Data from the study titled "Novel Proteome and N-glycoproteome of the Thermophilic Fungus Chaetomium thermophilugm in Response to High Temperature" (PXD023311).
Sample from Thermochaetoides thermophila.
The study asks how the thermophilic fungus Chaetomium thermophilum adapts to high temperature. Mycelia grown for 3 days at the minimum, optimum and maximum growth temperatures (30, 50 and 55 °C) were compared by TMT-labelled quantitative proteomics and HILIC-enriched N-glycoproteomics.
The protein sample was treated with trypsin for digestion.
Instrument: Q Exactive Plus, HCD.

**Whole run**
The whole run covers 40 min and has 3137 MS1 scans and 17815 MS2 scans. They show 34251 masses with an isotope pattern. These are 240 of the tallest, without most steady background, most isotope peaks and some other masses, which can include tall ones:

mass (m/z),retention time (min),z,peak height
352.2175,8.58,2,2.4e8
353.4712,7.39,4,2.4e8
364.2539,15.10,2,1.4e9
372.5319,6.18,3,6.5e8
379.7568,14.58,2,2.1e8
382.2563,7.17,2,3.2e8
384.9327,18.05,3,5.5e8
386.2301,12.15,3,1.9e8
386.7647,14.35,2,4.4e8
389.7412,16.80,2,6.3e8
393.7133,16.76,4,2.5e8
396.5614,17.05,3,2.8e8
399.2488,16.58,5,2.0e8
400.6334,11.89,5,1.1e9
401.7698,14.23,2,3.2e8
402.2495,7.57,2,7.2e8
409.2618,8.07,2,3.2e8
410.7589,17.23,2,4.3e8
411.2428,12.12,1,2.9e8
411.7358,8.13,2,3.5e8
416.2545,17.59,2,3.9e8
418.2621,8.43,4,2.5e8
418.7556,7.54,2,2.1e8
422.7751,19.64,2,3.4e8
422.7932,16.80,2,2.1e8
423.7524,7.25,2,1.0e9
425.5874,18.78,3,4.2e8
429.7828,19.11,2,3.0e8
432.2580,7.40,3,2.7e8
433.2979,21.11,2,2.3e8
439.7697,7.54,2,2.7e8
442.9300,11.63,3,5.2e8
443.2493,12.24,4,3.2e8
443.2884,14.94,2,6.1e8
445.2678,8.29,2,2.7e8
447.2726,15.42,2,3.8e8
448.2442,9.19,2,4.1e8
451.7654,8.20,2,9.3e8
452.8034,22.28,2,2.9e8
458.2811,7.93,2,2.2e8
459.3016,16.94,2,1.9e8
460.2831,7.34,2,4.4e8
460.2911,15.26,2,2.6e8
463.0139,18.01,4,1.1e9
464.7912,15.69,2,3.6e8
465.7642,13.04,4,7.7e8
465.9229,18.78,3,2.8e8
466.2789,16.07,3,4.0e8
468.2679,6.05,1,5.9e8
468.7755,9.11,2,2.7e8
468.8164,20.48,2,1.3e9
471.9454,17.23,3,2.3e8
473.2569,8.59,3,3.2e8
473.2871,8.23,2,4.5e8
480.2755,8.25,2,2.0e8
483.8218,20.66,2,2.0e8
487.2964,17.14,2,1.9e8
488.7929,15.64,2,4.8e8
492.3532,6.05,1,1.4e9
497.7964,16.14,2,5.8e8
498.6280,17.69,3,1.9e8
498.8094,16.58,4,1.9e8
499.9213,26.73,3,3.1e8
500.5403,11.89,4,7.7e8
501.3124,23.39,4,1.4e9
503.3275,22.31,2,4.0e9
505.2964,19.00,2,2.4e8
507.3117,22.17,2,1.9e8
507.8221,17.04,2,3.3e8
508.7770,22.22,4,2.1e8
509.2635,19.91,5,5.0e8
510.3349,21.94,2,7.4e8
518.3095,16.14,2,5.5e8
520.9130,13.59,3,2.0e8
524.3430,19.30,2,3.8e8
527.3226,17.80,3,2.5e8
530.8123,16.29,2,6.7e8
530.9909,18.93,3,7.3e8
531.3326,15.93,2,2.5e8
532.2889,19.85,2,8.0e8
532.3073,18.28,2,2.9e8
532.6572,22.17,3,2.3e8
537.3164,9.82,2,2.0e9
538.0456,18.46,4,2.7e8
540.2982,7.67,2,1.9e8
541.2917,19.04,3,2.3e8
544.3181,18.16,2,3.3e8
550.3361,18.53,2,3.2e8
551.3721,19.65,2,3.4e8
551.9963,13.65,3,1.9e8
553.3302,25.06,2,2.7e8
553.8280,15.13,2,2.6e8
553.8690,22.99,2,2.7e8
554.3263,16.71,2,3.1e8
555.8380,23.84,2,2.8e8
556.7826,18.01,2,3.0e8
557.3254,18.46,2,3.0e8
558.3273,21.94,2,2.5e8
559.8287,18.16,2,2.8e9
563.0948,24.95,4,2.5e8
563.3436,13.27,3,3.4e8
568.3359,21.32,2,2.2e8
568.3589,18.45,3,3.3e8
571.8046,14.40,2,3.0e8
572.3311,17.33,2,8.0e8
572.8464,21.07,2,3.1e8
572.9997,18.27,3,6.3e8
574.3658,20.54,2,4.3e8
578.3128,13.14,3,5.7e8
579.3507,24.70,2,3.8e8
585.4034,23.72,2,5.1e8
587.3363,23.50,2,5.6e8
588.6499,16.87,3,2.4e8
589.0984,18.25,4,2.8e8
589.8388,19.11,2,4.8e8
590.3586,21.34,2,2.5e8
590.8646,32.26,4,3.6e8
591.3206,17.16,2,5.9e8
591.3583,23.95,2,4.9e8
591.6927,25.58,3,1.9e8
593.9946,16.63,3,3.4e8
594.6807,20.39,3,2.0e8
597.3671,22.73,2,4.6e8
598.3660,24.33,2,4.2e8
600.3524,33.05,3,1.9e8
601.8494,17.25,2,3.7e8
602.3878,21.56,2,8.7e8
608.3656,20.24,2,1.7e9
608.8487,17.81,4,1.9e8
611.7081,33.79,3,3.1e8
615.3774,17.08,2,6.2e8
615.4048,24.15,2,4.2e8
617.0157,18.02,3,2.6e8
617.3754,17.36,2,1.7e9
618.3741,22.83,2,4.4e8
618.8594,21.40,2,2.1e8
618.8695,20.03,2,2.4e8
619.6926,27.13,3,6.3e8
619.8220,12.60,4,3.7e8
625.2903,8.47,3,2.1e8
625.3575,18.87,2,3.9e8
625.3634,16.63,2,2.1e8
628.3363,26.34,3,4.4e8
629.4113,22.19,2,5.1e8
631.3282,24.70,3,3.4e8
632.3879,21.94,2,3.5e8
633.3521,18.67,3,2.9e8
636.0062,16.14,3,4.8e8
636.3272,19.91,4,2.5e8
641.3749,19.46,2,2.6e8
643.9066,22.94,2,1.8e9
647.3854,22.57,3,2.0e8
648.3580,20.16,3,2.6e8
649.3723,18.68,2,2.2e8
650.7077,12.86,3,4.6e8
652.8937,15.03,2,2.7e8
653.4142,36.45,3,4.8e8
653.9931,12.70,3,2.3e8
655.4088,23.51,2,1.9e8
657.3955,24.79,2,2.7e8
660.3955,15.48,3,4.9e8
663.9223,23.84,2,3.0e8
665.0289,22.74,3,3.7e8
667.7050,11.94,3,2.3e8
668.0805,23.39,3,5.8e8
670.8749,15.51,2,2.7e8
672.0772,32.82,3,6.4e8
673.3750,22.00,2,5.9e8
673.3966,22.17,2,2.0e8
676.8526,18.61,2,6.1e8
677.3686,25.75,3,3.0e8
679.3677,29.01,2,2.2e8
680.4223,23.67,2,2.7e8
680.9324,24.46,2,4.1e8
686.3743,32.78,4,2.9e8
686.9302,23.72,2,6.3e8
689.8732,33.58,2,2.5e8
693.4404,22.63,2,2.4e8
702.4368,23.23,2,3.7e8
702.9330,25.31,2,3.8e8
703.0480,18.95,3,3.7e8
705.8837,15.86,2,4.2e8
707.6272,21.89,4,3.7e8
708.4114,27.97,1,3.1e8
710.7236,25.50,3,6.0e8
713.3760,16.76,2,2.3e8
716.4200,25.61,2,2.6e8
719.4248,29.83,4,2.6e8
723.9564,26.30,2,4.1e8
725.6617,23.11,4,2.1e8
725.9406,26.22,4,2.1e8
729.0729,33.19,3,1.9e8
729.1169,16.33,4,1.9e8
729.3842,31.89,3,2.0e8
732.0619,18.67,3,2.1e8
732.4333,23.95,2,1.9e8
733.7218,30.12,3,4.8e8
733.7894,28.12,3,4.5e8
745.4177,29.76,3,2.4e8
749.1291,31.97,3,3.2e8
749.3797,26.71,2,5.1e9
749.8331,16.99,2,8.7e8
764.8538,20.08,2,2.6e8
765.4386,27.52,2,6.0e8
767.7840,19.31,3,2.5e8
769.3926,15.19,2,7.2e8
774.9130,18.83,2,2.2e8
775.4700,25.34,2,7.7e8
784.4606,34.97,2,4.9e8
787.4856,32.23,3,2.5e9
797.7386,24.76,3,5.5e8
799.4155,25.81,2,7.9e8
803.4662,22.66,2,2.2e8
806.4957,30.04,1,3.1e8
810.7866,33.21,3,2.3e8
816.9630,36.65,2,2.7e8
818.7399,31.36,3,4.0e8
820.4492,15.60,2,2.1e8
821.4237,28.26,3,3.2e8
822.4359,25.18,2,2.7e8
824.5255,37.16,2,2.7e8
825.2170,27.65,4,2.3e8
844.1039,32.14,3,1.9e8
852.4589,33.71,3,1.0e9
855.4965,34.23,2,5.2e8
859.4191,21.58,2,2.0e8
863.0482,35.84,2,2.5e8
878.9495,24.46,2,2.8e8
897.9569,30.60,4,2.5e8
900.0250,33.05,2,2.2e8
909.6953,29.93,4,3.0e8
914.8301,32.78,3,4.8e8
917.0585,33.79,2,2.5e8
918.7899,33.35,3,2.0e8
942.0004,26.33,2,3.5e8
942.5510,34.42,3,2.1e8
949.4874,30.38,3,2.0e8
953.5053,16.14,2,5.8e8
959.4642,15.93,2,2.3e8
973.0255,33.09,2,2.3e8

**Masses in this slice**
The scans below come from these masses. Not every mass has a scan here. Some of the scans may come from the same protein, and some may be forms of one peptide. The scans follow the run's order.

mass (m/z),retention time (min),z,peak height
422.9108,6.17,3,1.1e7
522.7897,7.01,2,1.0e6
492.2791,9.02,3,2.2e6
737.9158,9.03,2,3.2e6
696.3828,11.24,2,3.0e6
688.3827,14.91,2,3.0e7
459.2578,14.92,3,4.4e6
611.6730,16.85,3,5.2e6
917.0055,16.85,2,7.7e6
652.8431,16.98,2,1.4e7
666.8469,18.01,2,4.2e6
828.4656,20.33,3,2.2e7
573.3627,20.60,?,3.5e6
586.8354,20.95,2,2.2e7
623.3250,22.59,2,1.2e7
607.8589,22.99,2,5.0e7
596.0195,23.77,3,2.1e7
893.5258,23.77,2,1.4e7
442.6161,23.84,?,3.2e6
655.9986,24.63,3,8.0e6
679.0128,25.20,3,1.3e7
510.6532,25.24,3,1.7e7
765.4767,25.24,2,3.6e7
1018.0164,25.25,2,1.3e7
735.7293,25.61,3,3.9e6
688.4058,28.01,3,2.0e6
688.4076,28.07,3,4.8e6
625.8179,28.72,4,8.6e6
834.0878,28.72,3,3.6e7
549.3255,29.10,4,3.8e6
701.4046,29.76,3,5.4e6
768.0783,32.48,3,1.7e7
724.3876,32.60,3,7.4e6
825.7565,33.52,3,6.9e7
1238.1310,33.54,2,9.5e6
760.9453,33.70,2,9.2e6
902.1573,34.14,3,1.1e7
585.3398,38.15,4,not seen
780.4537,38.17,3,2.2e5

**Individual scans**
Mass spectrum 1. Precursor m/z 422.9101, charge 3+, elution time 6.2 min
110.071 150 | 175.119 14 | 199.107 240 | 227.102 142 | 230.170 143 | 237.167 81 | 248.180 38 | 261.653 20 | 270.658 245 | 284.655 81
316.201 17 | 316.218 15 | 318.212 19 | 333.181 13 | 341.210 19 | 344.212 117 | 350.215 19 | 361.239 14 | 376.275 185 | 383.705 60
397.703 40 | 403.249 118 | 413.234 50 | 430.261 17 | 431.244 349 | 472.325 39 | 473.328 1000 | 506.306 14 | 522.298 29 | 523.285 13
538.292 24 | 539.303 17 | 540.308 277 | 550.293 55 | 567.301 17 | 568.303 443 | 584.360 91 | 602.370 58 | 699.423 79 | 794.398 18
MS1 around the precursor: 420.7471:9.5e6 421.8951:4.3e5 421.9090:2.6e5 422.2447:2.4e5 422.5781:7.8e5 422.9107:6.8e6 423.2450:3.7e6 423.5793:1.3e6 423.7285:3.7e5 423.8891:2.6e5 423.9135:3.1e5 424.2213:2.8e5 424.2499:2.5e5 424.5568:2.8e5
Shortlist:
1. (+229.16)-NSHPEPK(+229.16): 99%
Fragment assignments:
110.071 imm H
199.107 internal PE-CO
227.102 internal PE
230.170 tag ion
237.167 y2^2
284.655 b3^2
316.218 a1
333.181 b4^2
341.210 y4-H2O^2
344.212 b1
350.215 y4^2
376.275 y1
397.703 b5^2
403.249 a2
413.234 b2-H2O
431.244 b2
473.328 y2
540.308 a3
550.293 b3-H2O
568.303 b3
584.360 y3-H2O
602.370 y3
699.423 y4
794.398 b5

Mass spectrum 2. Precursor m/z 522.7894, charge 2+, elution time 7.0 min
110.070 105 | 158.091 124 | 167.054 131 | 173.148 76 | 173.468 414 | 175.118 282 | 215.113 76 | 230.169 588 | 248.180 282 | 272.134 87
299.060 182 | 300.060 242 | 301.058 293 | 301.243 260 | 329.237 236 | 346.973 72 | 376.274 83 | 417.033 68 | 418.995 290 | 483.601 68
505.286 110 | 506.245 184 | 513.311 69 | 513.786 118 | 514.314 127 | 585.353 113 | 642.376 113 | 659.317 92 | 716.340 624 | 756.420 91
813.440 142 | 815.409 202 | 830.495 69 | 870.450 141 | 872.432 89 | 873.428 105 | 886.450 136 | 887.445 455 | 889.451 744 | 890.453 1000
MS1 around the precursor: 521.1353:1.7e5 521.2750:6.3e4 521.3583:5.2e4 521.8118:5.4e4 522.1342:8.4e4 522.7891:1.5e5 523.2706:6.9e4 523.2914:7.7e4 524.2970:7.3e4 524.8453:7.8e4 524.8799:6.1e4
Shortlist:
1. (+229.16)-VGGAAGGGGGR: 99%
Fragment assignments:
158.091 y1-NH3
175.118 y1
215.113 y2-NH3
230.169 tag ion
272.134 y3-NH3
301.243 a1
329.237 b1
513.786 precursor-H2O^2
514.314 b4
585.353 b5
642.376 b6
659.317 y9
716.340 y10
756.420 b8
813.440 b9
870.450 b10

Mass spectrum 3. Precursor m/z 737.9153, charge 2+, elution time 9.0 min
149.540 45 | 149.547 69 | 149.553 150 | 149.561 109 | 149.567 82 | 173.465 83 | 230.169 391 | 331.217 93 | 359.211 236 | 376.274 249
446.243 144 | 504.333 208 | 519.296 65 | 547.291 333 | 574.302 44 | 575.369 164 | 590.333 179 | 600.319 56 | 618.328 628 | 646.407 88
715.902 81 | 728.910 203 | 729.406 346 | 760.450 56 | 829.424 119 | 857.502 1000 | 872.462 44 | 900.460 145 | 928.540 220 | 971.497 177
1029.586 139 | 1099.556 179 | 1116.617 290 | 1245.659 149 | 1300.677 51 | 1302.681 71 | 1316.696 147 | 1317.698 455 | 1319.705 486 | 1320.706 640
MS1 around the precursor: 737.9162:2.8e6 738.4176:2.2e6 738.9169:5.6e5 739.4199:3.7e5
Shortlist:
1. (+229.16)-ESQQTPAQK(+229.16): 99%
Fragment assignments:
230.169 tag ion
331.217 a1
359.211 b1
376.274 y1
446.243 b2
504.333 y2
574.302 b3
575.369 y3
728.910 precursor-H2O^2
729.406 precursor-NH3^2
872.462 a6
900.460 b6
971.497 b7
1029.586 y7
1099.556 b8
1116.617 y8

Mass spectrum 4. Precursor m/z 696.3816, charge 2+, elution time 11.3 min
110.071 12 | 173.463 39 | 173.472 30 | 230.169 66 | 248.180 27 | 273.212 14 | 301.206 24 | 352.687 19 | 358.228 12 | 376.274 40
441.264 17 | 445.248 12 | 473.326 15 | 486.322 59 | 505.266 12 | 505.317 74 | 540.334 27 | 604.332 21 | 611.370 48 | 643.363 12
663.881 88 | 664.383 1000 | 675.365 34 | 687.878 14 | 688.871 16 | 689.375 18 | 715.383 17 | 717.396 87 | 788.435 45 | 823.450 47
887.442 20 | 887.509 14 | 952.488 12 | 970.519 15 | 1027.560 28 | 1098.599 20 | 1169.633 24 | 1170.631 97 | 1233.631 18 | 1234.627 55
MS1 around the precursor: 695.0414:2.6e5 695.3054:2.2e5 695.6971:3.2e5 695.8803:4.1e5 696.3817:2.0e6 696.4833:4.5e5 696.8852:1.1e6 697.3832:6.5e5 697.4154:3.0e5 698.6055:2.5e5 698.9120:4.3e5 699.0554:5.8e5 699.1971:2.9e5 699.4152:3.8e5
Shortlist:
1. (+229.16)-AGM(+15.99)VAPDEK(+229.16): 99%
Fragment assignments:
230.169 tag ion
273.212 a1
301.206 b1
358.228 b2
376.274 y1
441.264 b3-CH4SO
505.266 b3
505.317 y2
540.334 b4-CH4SO
604.332 b4
611.370 b5-CH4SO
664.383 precursor-CH4SO^2
675.365 b5
717.396 y4
788.435 y5
823.450 b7-CH4SO
887.442 b7
887.509 y6
952.488 b8-CH4SO
1027.560 y8-CH4SO

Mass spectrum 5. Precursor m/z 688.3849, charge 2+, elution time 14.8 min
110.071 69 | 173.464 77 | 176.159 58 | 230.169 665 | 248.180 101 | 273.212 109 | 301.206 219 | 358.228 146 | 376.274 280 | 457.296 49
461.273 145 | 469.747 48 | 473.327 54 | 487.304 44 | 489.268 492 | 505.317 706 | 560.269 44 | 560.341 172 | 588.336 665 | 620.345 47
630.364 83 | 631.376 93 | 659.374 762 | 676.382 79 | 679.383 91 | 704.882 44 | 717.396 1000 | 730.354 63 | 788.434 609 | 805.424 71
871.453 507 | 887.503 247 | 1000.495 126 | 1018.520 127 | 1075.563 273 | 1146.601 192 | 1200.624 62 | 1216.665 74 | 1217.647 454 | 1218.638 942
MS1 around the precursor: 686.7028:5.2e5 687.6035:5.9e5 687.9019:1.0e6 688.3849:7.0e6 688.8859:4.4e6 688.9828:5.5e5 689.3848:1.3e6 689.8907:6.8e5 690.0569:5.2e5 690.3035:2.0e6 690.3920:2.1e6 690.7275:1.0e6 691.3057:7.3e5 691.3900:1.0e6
Against scan 4, this peptide measures about 15.99 Da lighter. The peaks in common include scan 4's b1, b2, y1, y2, y4, y5 and y6. Moved by the same mass: that scan's b3 to 489.268, b4 to 588.336, b5 to 659.374, b7 to 871.453.
Shortlist:
1. (+229.16)-AGMVAPDEK(+229.16): 99%
Fragment assignments:
230.169 tag ion
273.212 a1
301.206 b1
358.228 b2
376.274 y1
461.273 a3
487.304 y2-H2O
489.268 b3
505.317 y2
560.341 a4
588.336 b4
620.345 y3
631.376 a5
659.374 b5
679.383 precursor-H2O^2
717.396 y4
788.434 y5
871.453 b7
887.503 y6
1000.495 b8
1075.563 y8

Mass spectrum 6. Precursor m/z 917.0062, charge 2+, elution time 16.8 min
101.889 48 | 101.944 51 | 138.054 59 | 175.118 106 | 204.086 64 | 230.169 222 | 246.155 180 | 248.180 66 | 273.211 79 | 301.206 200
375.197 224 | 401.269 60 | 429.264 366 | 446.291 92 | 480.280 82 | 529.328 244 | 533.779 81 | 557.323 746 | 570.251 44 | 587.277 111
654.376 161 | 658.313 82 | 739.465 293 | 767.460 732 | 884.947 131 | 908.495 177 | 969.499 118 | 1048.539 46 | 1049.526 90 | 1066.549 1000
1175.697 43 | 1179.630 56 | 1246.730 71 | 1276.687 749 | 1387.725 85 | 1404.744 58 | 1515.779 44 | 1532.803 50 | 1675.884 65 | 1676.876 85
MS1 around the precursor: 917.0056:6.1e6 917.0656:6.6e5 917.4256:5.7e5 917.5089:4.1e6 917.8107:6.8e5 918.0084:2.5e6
Shortlist:
1. (+229.16)-AQQPIPPTIAPDEAR: 99%
Fragment assignments:
175.118 y1
230.169 tag ion
246.155 y2
273.211 a1
301.206 b1
375.197 y3
401.269 a2
429.264 b2
480.280 internal PPTIA
529.328 a3
533.779 y10^2
557.323 b3
570.251 y5-NH3
587.277 y5
654.376 b4
658.313 y6
739.465 a5
767.460 b5
908.495 precursor-NH3^2
969.499 y9
1048.539 y10-H2O
1049.526 y10-NH3
1066.549 y10
1175.697 b9
1179.630 y11
1246.730 b10
1276.687 y12
1387.725 y13-NH3
1404.744 y13
1515.779 y14-NH3
1532.803 y14

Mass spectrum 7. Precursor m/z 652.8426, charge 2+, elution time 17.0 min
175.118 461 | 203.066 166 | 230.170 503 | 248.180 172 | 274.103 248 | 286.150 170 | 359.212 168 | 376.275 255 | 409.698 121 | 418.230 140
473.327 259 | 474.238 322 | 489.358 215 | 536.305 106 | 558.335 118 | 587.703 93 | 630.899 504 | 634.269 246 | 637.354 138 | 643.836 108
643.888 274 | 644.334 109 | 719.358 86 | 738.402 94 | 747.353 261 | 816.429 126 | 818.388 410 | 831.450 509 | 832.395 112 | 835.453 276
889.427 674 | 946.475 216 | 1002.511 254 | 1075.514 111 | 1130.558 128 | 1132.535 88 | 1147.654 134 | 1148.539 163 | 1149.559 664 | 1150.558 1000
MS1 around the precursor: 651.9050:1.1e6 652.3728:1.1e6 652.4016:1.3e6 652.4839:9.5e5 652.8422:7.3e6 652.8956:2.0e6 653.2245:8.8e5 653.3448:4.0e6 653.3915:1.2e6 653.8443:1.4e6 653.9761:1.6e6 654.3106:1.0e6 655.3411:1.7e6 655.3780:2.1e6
Shortlist:
1. (+229.16)-EDC(+57.02)IAALQR: 99%
Fragment assignments:
175.118 y1
230.170 tag ion
286.150 y2-NH3
359.212 b1
474.238 b2
558.335 y5
634.269 b3
643.836 precursor-H2O^2
644.334 precursor-NH3^2
719.358 a4
747.353 b4
818.388 b5
831.450 y7
889.427 b6
946.475 y8
1002.511 b7
1130.558 b8

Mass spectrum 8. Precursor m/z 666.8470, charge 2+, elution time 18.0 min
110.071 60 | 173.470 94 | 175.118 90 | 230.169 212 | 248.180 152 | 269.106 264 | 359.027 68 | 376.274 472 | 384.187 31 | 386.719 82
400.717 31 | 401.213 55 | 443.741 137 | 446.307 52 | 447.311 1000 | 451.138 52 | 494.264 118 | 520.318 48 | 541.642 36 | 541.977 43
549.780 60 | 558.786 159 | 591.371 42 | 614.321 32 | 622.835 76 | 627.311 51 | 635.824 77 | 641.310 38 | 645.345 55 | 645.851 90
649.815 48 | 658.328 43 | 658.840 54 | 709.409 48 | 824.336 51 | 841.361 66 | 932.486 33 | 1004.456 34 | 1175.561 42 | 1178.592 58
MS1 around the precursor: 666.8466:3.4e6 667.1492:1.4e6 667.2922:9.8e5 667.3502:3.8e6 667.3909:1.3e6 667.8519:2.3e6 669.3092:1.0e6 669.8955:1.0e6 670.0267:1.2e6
Shortlist:
1. (+229.16)-VMMAGVNPER: 50%
Fragment assignments:
175.118 y1
230.169 tag ion
384.187 y3-NH3
401.213 y3
614.321 y5
932.486 b7
1004.456 y9

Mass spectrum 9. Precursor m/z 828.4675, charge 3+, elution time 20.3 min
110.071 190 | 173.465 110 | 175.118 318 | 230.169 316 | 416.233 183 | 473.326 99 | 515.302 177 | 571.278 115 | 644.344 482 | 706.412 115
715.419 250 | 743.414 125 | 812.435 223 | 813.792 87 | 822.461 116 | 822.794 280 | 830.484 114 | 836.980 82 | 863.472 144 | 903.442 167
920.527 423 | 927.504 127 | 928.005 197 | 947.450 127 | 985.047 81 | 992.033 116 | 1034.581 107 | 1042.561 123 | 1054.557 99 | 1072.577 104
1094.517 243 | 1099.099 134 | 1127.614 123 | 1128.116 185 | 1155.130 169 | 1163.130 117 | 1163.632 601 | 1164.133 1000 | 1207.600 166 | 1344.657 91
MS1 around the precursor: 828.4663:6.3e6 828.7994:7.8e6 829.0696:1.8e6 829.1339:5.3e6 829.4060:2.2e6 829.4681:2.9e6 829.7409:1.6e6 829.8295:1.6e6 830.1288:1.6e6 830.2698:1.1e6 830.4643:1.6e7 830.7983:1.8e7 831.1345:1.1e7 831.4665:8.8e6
Shortlist:
1. (+229.16)-GEVEPAIEK(+229.16)NEAQQTLLR: 99%
Fragment assignments:
175.118 y1
230.169 tag ion
416.233 b2
515.302 b3
644.344 b4
706.412 b9^2
715.419 y10^2
812.435 b6
822.461 precursor-H2O^3
822.794 precursor-NH3^3
863.472 b12^2
920.527 y14^2
927.504 b13^2
928.005 b13^2 M+1
985.047 y15^2
1034.581 y16^2
1054.557 b8
1072.577 y9
1099.099 y17^2
1155.130 b17^2

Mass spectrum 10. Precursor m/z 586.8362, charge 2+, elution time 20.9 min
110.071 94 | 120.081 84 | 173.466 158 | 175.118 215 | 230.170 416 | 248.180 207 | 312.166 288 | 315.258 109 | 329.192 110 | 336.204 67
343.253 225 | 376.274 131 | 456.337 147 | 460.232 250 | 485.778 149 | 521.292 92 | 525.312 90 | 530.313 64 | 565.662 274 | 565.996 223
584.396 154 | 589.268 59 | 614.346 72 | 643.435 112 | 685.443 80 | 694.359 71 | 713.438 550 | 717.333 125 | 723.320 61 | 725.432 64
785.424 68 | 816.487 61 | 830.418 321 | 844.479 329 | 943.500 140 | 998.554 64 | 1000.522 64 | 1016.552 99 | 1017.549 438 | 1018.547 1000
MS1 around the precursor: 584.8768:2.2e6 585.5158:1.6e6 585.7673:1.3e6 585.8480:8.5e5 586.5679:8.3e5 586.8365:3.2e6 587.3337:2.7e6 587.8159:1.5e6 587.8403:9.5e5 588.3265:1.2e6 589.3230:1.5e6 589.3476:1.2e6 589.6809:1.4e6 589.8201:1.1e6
Shortlist:
1. (+229.16)-LLQEMPGR: 99%
Fragment assignments:
175.118 y1
230.170 tag ion
312.166 y3-NH3
315.258 a1
329.192 y3
343.253 b1
456.337 b2
460.232 y4
584.396 b3
685.443 a4
713.438 b4
717.333 y6
816.487 a5
830.418 y7
844.479 b5
998.554 b7

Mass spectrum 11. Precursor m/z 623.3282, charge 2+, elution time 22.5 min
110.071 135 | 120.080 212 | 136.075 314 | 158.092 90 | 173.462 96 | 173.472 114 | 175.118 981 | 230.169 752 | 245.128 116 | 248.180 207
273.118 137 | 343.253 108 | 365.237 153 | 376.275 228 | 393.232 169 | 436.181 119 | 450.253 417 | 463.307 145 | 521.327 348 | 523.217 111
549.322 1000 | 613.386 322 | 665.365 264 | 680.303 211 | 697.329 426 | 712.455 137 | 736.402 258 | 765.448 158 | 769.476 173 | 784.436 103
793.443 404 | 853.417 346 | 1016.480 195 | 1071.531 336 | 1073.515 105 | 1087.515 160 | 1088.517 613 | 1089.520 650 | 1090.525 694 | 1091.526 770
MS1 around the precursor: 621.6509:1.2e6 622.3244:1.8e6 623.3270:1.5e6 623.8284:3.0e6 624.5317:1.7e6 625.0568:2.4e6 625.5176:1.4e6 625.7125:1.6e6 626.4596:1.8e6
Shortlist:
1. (+229.16)-YGVPFYDR: 99%
Fragment assignments:
120.080 imm F
136.075 imm Y
158.092 y1-NH3
175.118 y1
230.169 tag ion
245.128 internal PF
273.118 y2-NH3
365.237 a1
393.232 b1
436.181 y3-NH3
450.253 b2
521.327 a3
523.217 internal PFYD
549.322 b3
680.303 y5-NH3
697.329 y5
765.448 a5
793.443 b5
853.417 y7
1071.531 b7

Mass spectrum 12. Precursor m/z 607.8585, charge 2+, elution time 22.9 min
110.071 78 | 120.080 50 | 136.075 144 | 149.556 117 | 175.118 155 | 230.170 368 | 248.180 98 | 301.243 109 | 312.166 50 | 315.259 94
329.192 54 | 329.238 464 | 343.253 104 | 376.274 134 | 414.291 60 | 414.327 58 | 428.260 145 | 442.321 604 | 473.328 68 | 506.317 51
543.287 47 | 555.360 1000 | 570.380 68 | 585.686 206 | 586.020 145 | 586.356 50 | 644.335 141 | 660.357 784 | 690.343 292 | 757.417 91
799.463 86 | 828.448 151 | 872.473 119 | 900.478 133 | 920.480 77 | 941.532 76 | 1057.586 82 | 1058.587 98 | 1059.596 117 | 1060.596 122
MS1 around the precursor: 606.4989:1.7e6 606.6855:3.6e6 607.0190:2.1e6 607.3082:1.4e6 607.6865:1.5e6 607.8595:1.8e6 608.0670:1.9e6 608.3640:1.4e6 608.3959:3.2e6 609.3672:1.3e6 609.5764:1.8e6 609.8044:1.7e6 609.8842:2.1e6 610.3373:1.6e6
Shortlist:
1. (+229.16)-IAMDPALVR: 99%
Fragment assignments:
175.118 y1
230.170 tag ion
315.259 a1
343.253 b1
414.291 b2
555.360 y5
660.357 b4
757.417 b5
828.448 b6
872.473 y8
941.532 b7

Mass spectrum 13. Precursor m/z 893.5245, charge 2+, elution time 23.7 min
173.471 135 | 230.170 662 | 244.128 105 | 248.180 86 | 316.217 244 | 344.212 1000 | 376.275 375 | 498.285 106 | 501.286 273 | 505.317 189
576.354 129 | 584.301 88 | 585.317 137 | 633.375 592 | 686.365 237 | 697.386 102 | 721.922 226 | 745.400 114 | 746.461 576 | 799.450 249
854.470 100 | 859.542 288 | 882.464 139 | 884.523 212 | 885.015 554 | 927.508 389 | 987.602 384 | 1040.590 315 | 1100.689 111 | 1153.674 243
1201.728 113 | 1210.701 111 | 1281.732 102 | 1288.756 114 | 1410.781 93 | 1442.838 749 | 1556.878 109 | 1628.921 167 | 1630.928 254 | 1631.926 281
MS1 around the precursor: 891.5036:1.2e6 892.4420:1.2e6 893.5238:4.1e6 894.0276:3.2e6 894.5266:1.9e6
Shortlist:
1. (+229.16)-NPGSTIQILGAEK(+229.16): 99%
Fragment assignments:
230.170 tag ion
316.217 a1
344.212 b1
376.275 y1
498.285 b3
505.317 y2
576.354 y3
584.301 internal PGSTIQ
585.317 b4
633.375 y4
686.365 b5
721.922 y12^2
746.461 y5
799.450 b6
859.542 y6
884.523 precursor-H2O^2
885.015 precursor-NH3^2
927.508 b7
987.602 y7
1040.590 b8
1100.689 y8
1153.674 b9
1201.728 y9
1210.701 b10
1281.732 b11
1288.756 y10
1410.781 b12
1442.838 y12

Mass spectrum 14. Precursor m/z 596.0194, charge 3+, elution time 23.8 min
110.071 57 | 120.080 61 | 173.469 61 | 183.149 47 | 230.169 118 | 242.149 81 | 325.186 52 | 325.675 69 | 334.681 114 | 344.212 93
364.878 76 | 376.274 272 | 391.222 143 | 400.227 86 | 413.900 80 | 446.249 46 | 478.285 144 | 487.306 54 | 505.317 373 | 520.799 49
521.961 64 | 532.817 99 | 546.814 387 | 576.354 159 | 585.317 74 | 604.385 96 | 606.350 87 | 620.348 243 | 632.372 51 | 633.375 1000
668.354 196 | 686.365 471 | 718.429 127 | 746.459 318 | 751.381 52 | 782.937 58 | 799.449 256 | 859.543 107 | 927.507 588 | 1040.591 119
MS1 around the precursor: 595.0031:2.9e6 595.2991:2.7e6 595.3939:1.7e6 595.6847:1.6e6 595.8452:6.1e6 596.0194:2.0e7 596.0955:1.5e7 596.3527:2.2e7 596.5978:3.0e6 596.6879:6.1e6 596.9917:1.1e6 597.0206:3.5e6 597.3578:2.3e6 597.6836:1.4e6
The same neutral mass as scan 13, in a different charge state and at about the same time. Shared peaks include scan 13's b7, b8, y1, y2, y3, y4, y5 and y6.
Shortlist:
1. (+229.16)-NPGSTIQILGAEK(+229.16): 99%
Fragment assignments:
230.169 tag ion
242.149 internal IQ
344.212 b1
376.274 y1
487.306 y2-H2O
505.317 y2
576.354 y3
585.317 b4
633.375 y4
668.354 b5-H2O
686.365 b5
746.459 y5
799.449 b6
859.543 y6
927.507 b7
1040.591 b8

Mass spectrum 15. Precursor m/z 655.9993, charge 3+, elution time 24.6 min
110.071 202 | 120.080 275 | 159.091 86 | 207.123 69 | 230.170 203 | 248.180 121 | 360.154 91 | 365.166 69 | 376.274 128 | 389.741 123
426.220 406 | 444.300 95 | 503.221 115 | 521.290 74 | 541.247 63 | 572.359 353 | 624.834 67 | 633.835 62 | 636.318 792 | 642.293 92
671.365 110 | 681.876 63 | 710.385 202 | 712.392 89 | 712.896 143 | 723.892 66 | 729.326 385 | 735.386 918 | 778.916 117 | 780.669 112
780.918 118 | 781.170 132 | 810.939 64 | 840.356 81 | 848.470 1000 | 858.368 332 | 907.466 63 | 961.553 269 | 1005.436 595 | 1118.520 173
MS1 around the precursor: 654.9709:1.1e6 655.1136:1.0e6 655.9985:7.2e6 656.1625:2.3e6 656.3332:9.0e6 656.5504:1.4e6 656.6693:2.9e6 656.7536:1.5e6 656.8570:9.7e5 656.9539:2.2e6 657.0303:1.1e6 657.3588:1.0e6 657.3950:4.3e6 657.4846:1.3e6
Shortlist:
1. (+229.16)-YQDVLIFESTDH(+57.02)GR: 70%
Fragment assignments:
110.071 imm H
120.080 imm F
230.170 tag ion
365.166 y6^2
426.220 y3
503.221 y8^2
521.290 b2
541.247 y4
636.318 b3
642.293 y5
729.326 y6
735.386 b4
840.356 y7-H2O
848.470 b5
858.368 y7
961.553 b6
1005.436 y8
1118.520 y9

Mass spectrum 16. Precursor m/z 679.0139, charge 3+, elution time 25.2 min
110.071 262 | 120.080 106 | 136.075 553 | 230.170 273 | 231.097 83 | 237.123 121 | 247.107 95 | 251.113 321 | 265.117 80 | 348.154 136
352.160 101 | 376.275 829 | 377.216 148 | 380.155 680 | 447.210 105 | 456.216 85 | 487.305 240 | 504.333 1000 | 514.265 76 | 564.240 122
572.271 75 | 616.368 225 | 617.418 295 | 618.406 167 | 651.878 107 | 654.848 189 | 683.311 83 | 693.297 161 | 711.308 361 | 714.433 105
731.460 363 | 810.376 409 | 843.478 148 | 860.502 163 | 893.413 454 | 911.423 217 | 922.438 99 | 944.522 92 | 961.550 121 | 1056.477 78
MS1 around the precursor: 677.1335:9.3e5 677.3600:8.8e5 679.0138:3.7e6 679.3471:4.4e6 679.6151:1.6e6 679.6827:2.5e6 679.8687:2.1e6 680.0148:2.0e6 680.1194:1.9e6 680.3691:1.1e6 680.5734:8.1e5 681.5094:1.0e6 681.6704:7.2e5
Shortlist:
1. (+42.01)-AHEPSFVTYTENLQK(+229.16): 99%
Fragment assignments:
110.071 imm H
120.080 imm F
136.075 imm Y
230.170 tag ion
231.097 internal TE
237.123 internal TY-CO
247.107 internal TY-H2O
251.113 b2
265.117 internal TY
352.160 a3
376.275 y1
380.155 b3
447.210 b8-H2O^2
456.216 b8^2
487.305 y2-NH3
504.333 y2
564.240 b5
617.418 y3
683.311 a6
693.297 b6-H2O
711.308 b6
714.433 y4-NH3
731.460 y4
810.376 b7
843.478 y5-NH3
860.502 y5
893.413 b8-H2O
911.423 b8
944.522 y6-NH3
961.550 y6
1056.477 b9-H2O

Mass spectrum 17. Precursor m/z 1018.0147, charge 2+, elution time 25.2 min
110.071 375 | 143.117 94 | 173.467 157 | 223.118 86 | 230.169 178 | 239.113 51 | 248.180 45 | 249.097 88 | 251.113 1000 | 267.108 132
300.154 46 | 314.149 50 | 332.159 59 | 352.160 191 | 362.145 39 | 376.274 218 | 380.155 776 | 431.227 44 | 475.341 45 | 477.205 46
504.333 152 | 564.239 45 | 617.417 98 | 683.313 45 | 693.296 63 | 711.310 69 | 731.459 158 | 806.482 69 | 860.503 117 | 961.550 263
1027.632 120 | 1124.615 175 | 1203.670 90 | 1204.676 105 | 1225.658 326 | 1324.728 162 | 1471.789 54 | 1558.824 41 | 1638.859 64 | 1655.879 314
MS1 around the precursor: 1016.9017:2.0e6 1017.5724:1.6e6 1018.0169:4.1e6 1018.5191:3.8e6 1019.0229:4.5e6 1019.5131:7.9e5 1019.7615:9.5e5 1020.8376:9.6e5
The same neutral mass as scan 16, at another charge and at about the same time. Recurring here: scan 16's b5, b6, y1, y2, y3, y4, y5 and y6.
Shortlist:
1. (+42.01)-AHEPSFVTYTENLQK(+229.16): 99%
Fragment assignments:
110.071 imm H
223.118 a2
230.169 tag ion
239.113 internal HE-CO
249.097 internal HE-H2O
251.113 b2
267.108 internal HE
314.149 internal PSF-H2O
332.159 internal PSF
352.160 a3
362.145 b3-H2O
376.274 y1
380.155 b3
431.227 internal PSFV
477.205 b4
504.333 y2
564.239 b5
617.417 y3
683.313 a6
693.296 b6-H2O
711.310 b6
731.459 y4
860.503 y5
961.550 y6
1124.615 y7
1225.658 y8
1324.728 y9
1471.789 y10
1558.824 y11
1638.859 y12-NH3
1655.879 y12

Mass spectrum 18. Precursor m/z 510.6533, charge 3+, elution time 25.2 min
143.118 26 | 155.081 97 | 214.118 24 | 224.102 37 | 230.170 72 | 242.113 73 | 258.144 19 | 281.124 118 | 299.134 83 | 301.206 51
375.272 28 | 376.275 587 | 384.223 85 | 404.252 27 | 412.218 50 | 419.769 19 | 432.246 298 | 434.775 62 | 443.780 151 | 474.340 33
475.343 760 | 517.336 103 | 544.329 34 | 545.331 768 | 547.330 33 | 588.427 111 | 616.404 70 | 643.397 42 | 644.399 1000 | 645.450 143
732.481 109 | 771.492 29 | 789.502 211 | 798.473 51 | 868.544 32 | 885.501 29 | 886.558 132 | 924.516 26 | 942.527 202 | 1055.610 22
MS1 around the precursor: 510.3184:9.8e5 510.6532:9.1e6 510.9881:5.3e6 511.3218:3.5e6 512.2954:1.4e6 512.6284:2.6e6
Shortlist:
1. (+229.16)-AMIVPGSGLVK(+229.16): 99%
Fragment assignments:
155.081 internal PG
224.102 internal PGS-H2O
230.170 tag ion
242.113 internal PGS
258.144 internal SGL
299.134 internal PGSG
301.206 b1
376.275 y1
404.252 a2
412.218 internal PGSGL
432.246 b2
434.775 y7-H2O^2
443.780 y7^2
475.343 y2
517.336 a3
545.331 b3
588.427 y3
616.404 a4
644.399 b4
645.450 y4
732.481 y5
771.492 y6-H2O
789.502 y6
798.473 b6
868.544 y7-H2O
885.501 b7
886.558 y7
924.516 b8-H2O
942.527 b8
1055.610 b9

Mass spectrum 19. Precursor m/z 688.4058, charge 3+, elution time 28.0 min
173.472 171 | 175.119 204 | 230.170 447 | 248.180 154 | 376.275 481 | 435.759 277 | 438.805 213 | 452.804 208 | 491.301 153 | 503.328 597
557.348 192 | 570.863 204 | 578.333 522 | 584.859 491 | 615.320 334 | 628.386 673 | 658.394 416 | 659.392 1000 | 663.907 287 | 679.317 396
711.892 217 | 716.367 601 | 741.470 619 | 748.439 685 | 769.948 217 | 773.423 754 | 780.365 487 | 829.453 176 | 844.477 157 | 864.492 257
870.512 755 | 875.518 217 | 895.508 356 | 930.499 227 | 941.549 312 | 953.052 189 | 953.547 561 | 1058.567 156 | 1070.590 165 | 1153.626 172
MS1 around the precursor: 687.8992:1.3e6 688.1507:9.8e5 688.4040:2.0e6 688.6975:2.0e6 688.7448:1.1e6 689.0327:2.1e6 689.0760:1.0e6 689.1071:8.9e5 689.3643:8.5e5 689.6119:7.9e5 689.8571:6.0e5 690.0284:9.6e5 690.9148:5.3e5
Shortlist:
1. (+229.16)-K(+229.16)FGITYFGLSDK(+229.16): 99%
Fragment assignments:
230.170 tag ion
376.275 y1
452.804 b4^2
491.301 y2
503.328 b5^2
578.333 y3
584.859 b6^2
658.394 b7^2
748.439 y5
844.477 b11^2
895.508 y6
1058.567 y7

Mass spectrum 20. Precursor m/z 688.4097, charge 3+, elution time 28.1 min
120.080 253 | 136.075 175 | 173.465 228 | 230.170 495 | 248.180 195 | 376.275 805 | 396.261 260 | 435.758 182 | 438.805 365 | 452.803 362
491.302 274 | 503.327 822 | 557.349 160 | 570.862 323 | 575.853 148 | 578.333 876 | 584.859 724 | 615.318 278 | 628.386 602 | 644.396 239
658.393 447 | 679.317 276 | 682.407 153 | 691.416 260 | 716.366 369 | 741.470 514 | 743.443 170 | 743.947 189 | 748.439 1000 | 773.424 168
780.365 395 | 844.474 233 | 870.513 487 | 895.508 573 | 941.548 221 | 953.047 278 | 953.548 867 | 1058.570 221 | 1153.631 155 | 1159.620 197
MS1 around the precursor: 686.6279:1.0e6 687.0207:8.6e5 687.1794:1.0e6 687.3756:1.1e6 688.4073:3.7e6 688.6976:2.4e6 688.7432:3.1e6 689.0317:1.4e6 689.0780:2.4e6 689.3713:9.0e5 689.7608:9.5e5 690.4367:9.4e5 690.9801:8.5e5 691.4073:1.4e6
Same precursor as scan 19 and at about the same time. Recurring here: that scan's b7^2, b11^2, y1, y2, y3, y5, y6 and y7.
Shortlist:
1. (+229.16)-K(+229.16)FGITYFGLSDK(+229.16): 99%
Fragment assignments:
120.080 imm F
136.075 imm Y
230.170 tag ion
376.275 y1
396.261 b3^2
452.803 b4^2
491.302 y2
503.327 b5^2
575.853 b6-H2O^2
578.333 y3
584.859 b6^2
658.393 b7^2
682.407 precursor-H2O^3
691.416 y4
743.443 b9^2
743.947 b9^2 M+1
748.439 y5
844.474 b11^2
895.508 y6
1058.570 y7
1159.620 y8

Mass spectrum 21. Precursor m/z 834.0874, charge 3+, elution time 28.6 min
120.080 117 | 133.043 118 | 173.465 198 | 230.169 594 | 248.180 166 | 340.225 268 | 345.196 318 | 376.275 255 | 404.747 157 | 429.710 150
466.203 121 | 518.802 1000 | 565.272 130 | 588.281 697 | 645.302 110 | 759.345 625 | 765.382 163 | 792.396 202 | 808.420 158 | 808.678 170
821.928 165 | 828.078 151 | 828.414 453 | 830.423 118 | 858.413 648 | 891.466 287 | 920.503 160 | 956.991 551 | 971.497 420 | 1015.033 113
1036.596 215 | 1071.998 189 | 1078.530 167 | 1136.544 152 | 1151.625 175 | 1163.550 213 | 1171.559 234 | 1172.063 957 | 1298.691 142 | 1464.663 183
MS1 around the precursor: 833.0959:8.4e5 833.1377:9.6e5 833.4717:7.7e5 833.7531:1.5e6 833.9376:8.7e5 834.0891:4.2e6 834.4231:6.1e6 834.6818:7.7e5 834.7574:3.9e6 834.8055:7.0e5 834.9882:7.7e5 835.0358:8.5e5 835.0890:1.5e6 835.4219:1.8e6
Shortlist:
1. (+229.16)-DQDGNVLC(+57.02)AFDVEEFRK(+229.16): 99%
Fragment assignments:
120.080 imm F
133.043 imm C(cam)
230.169 tag ion
340.225 y3^2
345.196 b1
376.275 y1
404.747 y4^2
518.802 y6^2
588.281 b3
645.302 b4
759.345 b5
765.382 y10^2
821.928 y11^2
828.078 precursor-H2O^3
828.414 precursor-NH3^3
830.423 a6
858.413 b6
920.503 y5-NH3
956.991 y14^2
971.497 b7
1036.596 y6
1078.530 y16^2
1151.625 y7
1298.691 y8
1464.663 b11

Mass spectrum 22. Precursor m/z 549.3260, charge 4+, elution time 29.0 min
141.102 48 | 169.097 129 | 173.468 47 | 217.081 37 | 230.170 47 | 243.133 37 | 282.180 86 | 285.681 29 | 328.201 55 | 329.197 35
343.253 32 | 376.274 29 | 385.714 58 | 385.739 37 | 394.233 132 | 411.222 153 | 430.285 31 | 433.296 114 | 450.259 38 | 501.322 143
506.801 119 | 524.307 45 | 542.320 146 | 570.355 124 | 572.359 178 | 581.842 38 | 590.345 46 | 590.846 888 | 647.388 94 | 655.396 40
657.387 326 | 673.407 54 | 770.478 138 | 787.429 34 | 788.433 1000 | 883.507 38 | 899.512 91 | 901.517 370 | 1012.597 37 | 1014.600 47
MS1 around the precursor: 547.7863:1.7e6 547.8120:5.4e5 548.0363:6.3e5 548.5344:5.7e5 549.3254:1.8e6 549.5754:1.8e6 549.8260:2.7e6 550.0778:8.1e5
Shortlist: no reliable match

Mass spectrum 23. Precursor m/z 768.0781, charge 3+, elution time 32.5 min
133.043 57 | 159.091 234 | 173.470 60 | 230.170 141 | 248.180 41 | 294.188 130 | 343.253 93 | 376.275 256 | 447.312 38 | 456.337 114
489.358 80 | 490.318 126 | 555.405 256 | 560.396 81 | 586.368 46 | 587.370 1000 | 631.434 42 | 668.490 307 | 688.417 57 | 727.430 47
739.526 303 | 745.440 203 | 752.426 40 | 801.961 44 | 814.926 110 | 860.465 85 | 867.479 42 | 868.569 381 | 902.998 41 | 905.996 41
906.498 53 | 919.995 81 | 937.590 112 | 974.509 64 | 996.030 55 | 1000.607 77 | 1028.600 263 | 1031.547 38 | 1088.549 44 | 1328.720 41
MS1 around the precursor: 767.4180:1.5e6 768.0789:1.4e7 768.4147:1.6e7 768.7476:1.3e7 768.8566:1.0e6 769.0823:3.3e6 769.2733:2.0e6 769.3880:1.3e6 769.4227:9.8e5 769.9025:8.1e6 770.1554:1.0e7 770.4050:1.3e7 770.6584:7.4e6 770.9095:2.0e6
Shortlist:
1. (+229.16)-ILVLAEC(+57.02)WNNDGTPNK(+229.16): 99%
Fragment assignments:
133.043 imm C(cam)
159.091 imm W
230.170 tag ion
294.188 y3^2
343.253 b1
376.275 y1
456.337 b2
490.318 y2
555.405 b3
587.370 y3
668.490 b4
688.417 y4
727.430 y5-H2O
739.526 b5
745.440 y5
860.465 y6
868.569 b6
974.509 y7
1000.607 a7
1028.600 b7
1088.549 y8
1328.720 b9

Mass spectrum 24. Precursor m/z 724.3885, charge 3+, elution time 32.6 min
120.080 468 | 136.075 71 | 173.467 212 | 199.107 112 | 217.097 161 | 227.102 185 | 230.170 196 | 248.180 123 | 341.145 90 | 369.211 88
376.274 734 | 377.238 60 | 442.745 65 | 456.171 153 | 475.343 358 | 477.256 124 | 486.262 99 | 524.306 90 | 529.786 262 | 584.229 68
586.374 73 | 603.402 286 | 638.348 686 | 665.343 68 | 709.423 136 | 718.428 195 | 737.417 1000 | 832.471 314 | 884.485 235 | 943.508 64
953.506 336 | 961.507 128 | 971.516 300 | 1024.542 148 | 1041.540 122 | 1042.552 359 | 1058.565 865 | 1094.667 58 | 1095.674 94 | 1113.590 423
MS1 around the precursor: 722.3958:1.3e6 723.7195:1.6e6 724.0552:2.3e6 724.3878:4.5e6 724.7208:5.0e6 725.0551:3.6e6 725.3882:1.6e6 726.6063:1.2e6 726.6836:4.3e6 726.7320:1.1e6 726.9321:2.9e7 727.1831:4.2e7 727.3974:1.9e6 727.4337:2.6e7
Shortlist:
1. (+229.16)-FFNVFSAAPENDQVK(+229.16): 99%
Fragment assignments:
120.080 imm F
199.107 internal PE-CO
227.102 internal PE
230.170 tag ion
341.145 internal PEN
376.274 y1
377.238 b1
456.171 internal PEND
475.343 y2
524.306 b2
529.786 y7^2
584.229 internal PENDQ
586.374 y3-NH3
603.402 y3
638.348 b3
709.423 a4
718.428 y4
737.417 b4
832.471 y5
884.485 b5
943.508 y6-H2O
953.506 b6-H2O
961.507 y6
971.516 b6
1024.542 b7-H2O
1041.540 y7-NH3
1042.552 b7
1058.565 y7
1113.590 b8

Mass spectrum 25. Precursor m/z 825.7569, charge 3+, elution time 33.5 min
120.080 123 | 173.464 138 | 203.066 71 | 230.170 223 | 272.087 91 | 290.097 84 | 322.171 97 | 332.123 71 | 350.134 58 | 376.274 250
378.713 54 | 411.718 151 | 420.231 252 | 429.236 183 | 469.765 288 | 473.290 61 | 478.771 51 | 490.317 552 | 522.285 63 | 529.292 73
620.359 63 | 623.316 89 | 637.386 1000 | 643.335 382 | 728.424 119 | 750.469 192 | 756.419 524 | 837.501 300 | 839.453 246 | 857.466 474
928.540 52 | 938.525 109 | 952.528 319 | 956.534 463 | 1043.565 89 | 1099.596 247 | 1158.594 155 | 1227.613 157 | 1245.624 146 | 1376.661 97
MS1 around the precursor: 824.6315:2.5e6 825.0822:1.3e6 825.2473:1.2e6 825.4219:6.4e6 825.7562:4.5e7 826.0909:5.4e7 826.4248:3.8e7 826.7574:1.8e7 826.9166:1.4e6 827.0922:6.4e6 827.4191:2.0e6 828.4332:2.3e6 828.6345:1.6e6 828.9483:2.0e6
Shortlist:
1. (+229.16)-ANNNITVSDSMFDSLFNK(+229.16): 99%
Fragment assignments:
120.080 imm F
203.066 internal SD
230.170 tag ion
272.087 internal SDS-H2O
290.097 internal SDS
332.123 internal FDS-H2O
350.134 internal FDS
376.274 y1
473.290 y2-NH3
490.317 y2
529.292 b3
620.359 y3-NH3
637.386 y3
643.335 b4
728.424 a5
750.469 y4
756.419 b5
837.501 y5
839.453 b6-H2O
857.466 b6
928.540 a7
938.525 b7-H2O
952.528 y6
956.534 b7
1043.565 b8
1099.596 y7
1158.594 b9
1227.613 b10-H2O
1245.624 b10
1376.661 b11

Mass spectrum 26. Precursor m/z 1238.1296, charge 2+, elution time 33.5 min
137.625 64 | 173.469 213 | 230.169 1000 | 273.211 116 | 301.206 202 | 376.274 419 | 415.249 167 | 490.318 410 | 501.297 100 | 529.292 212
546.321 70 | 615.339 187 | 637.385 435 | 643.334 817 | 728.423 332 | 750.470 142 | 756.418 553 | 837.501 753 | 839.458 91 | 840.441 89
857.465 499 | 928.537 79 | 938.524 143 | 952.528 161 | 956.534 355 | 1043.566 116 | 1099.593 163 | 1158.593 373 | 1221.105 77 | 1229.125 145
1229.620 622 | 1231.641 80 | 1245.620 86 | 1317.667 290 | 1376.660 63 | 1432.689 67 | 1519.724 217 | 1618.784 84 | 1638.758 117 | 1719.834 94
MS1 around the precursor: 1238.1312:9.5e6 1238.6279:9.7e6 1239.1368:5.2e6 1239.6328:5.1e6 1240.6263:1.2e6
Same neutral mass as scan 25, in a different charge state and at about the same time. Recurring here: scan 25's b11, y1, y2, y3, y4, y5, y6 and y7.
Shortlist:
1. (+229.16)-ANNNITVSDSMFDSLFNK(+229.16): 99%
Fragment assignments:
230.169 tag ion
273.211 a1
301.206 b1
376.274 y1
415.249 b2
490.318 y2
501.297 a3
529.292 b3
615.339 a4
637.385 y3
643.334 b4
728.423 a5
750.470 y4
756.418 b5
837.501 y5
839.458 b6-H2O
840.441 b6-NH3
857.465 b6
928.537 a7
938.524 b7-H2O
952.528 y6
956.534 b7
1043.566 b8
1099.593 y7
1158.593 b9
1229.125 precursor-H2O^2
1229.620 precursor-NH3^2
1245.620 b10
1317.667 y9
1376.660 b11
1432.689 y10
1519.724 y11
1618.784 y12
1638.758 b13
1719.834 y13

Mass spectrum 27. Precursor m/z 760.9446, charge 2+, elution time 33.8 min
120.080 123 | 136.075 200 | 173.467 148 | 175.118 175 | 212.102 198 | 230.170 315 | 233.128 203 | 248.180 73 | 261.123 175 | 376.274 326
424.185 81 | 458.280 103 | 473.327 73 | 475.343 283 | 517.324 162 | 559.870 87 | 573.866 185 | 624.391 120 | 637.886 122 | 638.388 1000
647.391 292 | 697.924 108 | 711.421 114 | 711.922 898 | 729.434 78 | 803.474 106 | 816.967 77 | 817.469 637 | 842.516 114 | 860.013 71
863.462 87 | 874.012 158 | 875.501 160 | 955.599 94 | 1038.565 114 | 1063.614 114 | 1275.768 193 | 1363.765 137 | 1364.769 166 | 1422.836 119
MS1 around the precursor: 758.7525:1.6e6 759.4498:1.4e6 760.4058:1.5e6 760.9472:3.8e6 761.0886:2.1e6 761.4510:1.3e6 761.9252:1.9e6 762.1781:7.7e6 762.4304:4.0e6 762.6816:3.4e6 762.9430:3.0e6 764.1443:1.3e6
Shortlist:
1. (+229.16)-LDGTILLYIDR: 90%
Fragment assignments:
136.075 imm Y
175.118 y1
230.170 tag ion
458.280 b2
711.421 b5-H2O
729.434 b5
842.516 b6
955.599 b7
1063.614 y9
Probable co-eluting peptide: (+229.16)-K(+229.16)FELGLEFPNLPYYIDGDVK(+229.16) [z=4] - y1 376.274, y2 475.343, y4 647.391, y6 875.501, y7 1038.565, b7 1275.768, b8 1422.836

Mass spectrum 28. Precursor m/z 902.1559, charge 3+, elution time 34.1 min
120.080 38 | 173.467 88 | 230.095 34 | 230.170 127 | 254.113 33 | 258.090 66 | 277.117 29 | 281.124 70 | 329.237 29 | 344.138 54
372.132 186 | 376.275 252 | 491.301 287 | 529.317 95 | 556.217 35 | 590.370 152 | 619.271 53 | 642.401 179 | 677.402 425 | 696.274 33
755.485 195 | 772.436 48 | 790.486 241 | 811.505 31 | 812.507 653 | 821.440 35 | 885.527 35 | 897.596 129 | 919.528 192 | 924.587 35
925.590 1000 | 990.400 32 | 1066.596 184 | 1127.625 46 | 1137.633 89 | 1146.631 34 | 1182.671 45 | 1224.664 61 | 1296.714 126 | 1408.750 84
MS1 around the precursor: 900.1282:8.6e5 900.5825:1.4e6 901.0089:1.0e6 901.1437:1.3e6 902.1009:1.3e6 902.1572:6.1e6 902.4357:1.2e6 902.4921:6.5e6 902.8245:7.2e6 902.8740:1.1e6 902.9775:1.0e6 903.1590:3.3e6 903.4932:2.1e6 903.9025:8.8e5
Shortlist:
1. (+229.16)-VAELLGLPC(+57.02)NPSSAFEISVDK(+229.16): 99%
Fragment assignments:
120.080 imm F
230.095 internal PC(+57.02)-CO
230.170 tag ion
258.090 internal PC(+57.02)
277.117 internal FE
329.237 b1
372.132 internal PC(+57.02)N
376.275 y1
491.301 y2
529.317 b3
556.217 internal PC(+57.02)NPS
590.370 y3
619.271 internal PSSAFE
642.401 b4
677.402 y4
755.485 b5
790.486 y5
812.507 b6
897.596 a7
919.528 y6
925.590 b7
1066.596 y7
1137.633 y8
1182.671 b9
1224.664 y9
1296.714 b10
1408.750 y11

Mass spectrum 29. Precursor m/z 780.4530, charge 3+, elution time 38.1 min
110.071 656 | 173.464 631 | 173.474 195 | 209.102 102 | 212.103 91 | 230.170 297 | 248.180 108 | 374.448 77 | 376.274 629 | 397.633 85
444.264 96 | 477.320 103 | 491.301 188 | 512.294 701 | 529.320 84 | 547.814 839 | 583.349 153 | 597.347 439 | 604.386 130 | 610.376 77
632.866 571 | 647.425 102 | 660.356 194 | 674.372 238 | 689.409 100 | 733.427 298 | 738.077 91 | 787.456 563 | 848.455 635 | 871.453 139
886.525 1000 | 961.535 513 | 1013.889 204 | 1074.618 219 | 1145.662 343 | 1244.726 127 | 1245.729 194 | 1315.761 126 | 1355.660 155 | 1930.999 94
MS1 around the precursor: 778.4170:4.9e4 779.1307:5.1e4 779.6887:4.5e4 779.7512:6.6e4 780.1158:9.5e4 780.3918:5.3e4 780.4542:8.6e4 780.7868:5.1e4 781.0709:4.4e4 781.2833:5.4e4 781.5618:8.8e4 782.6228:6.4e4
Shortlist:
1. (+229.16)-VDVMIVHAVALLDELDK(+229.16) via the M+1 peak: 99%
Fragment assignments:
110.071 imm H
209.102 internal HA
230.170 tag ion
376.274 y1
444.264 b2
491.301 y2
512.294 b7^2
547.814 b8^2
597.347 b9^2
604.386 y3
632.866 b10^2
674.372 b4
689.409 b11^2
733.427 y4
787.456 b5
848.455 y5
886.525 b6
961.535 y6
1074.618 y7
1145.662 y8
1244.726 y9
1245.729 y9 M+1
1315.761 y10

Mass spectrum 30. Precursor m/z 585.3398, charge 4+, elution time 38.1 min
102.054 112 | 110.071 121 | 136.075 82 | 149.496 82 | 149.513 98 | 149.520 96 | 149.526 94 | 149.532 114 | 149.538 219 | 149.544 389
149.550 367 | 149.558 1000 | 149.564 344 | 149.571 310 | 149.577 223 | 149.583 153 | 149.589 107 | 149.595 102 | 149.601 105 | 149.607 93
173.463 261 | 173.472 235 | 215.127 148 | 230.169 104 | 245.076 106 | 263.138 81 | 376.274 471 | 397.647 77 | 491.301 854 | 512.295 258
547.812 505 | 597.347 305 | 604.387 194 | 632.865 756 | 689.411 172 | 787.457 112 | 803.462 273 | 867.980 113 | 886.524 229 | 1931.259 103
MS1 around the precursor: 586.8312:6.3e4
Shortlist:
1. (+229.16)-VDVMIVHAVALLDELDK(+229.16): 99%
Fragment assignments:
102.054 imm E
110.071 imm H
230.169 tag ion
245.076 internal DE
376.274 y1
491.301 y2
512.295 b7^2
547.812 b8^2
597.347 b9^2
604.387 y3
632.865 b10^2
689.411 b11^2
787.457 b5
803.462 b13^2
867.980 b14^2
886.524 b6

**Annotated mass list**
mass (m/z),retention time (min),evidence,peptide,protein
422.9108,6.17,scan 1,(+229.16)-NSHPEPK(+229.16),Spermidine synthase-like protein (G0SE62)
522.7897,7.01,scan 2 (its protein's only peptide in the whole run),(+229.16)-VGGAAGGGGGR,Putative carbohydrate transmembrane transporter protein (G0SEZ6) (rests on one peptide)
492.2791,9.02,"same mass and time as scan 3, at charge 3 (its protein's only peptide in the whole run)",(+229.16)-ESQQTPAQK(+229.16),Proteophosphoglycan 5 (G0S502) (rests on one peptide)
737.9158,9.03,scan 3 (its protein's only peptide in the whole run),(+229.16)-ESQQTPAQK(+229.16),Proteophosphoglycan 5 (G0S502) (rests on one peptide)
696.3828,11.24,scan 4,(+229.16)-AGM(+15.99)VAPDEK(+229.16),3-isopropylmalate dehydratase (G0S3Q4)
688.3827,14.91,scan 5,(+229.16)-AGMVAPDEK(+229.16),3-isopropylmalate dehydratase (G0S3Q4)
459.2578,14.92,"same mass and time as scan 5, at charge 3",(+229.16)-AGMVAPDEK(+229.16),3-isopropylmalate dehydratase (G0S3Q4)
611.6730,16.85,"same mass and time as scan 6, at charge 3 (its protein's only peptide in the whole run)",(+229.16)-AQQPIPPTIAPDEAR,Fe2OG dioxygenase domain-containing protein (G0SG45) (rests on one peptide)
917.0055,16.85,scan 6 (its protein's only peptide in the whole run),(+229.16)-AQQPIPPTIAPDEAR,Fe2OG dioxygenase domain-containing protein (G0SG45) (rests on one peptide)
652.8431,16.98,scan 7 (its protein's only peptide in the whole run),(+229.16)-EDC(+57.02)IAALQR,ATPase-like protein (G0SHA0) (rests on one peptide)
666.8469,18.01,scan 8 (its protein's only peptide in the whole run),(+229.16)-VMMAGVNPER (uncertain),"40S ribosomal protein s10-like protein (G0RZD2), if the peptide is right (rests on one peptide)"
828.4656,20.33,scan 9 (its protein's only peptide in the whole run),(+229.16)-GEVEPAIEK(+229.16)NEAQQTLLR,DUF2433 domain-containing protein (G0S8V0) (rests on one peptide)
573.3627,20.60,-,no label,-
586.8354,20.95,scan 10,(+229.16)-LLQEMPGR,ATP-grasp domain-containing protein (G0SEL7)
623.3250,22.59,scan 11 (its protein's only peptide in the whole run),(+229.16)-YGVPFYDR,"37S ribosomal protein S35, mitochondrial (G0S0V6) (rests on one peptide)"
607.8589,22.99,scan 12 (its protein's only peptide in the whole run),(+229.16)-IAMDPALVR,NADH-ubiquinone oxidoreductase B15 subunit (G0S5C8) (rests on one peptide)
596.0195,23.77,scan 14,(+229.16)-NPGSTIQILGAEK(+229.16),Nucleolar protein 58 (G0RYF6)
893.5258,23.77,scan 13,(+229.16)-NPGSTIQILGAEK(+229.16),Nucleolar protein 58 (G0RYF6)
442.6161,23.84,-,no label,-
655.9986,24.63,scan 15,(+229.16)-YQDVLIFESTDH(+57.02)GR (uncertain),"Spermidine synthase-like protein (G0SE62), if the peptide is right"
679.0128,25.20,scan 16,(+42.01)-AHEPSFVTYTENLQK(+229.16),Glutamine synthetase (G0SE59)
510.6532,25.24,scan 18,(+229.16)-AMIVPGSGLVK(+229.16),3-isopropylmalate dehydratase (G0S3Q4)
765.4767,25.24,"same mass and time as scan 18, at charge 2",(+229.16)-AMIVPGSGLVK(+229.16),3-isopropylmalate dehydratase (G0S3Q4)
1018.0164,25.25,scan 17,(+42.01)-AHEPSFVTYTENLQK(+229.16),Glutamine synthetase (G0SE59)
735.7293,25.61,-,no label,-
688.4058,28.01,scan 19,(+229.16)-K(+229.16)FGITYFGLSDK(+229.16),3-isopropylmalate dehydratase (G0S3Q4)
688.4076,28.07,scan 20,(+229.16)-K(+229.16)FGITYFGLSDK(+229.16),3-isopropylmalate dehydratase (G0S3Q4)
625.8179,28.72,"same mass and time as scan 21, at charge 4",(+229.16)-DQDGNVLC(+57.02)AFDVEEFRK(+229.16),3-isopropylmalate dehydratase (G0S3Q4)
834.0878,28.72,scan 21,(+229.16)-DQDGNVLC(+57.02)AFDVEEFRK(+229.16),3-isopropylmalate dehydratase (G0S3Q4)
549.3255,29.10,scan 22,no label,-
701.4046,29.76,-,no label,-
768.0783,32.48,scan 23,(+229.16)-ILVLAEC(+57.02)WNNDGTPNK(+229.16),Glutamine synthetase (G0SE59)
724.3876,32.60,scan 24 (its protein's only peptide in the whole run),(+229.16)-FFNVFSAAPENDQVK(+229.16),Serine/threonine-protein phosphatase (G0S7N1) (rests on one peptide)
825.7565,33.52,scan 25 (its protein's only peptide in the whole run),(+229.16)-ANNNITVSDSMFDSLFNK(+229.16),Histone H1 (G0S2F9) (rests on one peptide)
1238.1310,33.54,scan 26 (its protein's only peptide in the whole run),(+229.16)-ANNNITVSDSMFDSLFNK(+229.16),Histone H1 (G0S2F9) (rests on one peptide)
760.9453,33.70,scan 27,(+229.16)-LDGTILLYIDR,3-isopropylmalate dehydratase (G0S3Q4)
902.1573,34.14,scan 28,(+229.16)-VAELLGLPC(+57.02)NPSSAFEISVDK(+229.16),ATP-grasp domain-containing protein (G0SEL7)
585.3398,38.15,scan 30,(+229.16)-VDVMIVHAVALLDELDK(+229.16),Nucleolar protein 58 (G0RYF6)
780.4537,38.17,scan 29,(+229.16)-VDVMIVHAVALLDELDK(+229.16) via the M+1 peak,Nucleolar protein 58 (G0RYF6)

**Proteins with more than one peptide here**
- Scans 4, 5, 18, 19, 20, 21 and 27: 5 peptides of 3-isopropylmalate dehydratase (CTHT_0030240, G0S3Q4, Chaetomium thermophilum). These scans cover residues 25-35, 104-115, 242-250, 387-397 and 696-712 of its 783 residues.
- Scans 10 and 28: 2 peptides of ATP-grasp domain-containing protein (CTHT_0064190, G0SEL7, Chaetomium thermophilum). These scans cover residues 349-369 and 374-381 of its 752 residues.
- Scans 13, 14, 29 and 30: 2 peptides of Nucleolar protein 58 (CTHT_0006520, G0RYF6, Chaetomium thermophilum). These scans cover residues 161-177 and 314-326 of its 582 residues.
- Scans 16, 17 and 23: 2 peptides of Glutamine synthetase (CTHT_0062540, G0SE59, Chaetomium thermophilum). These scans cover residues 2-16 and 96-111 of its 363 residues.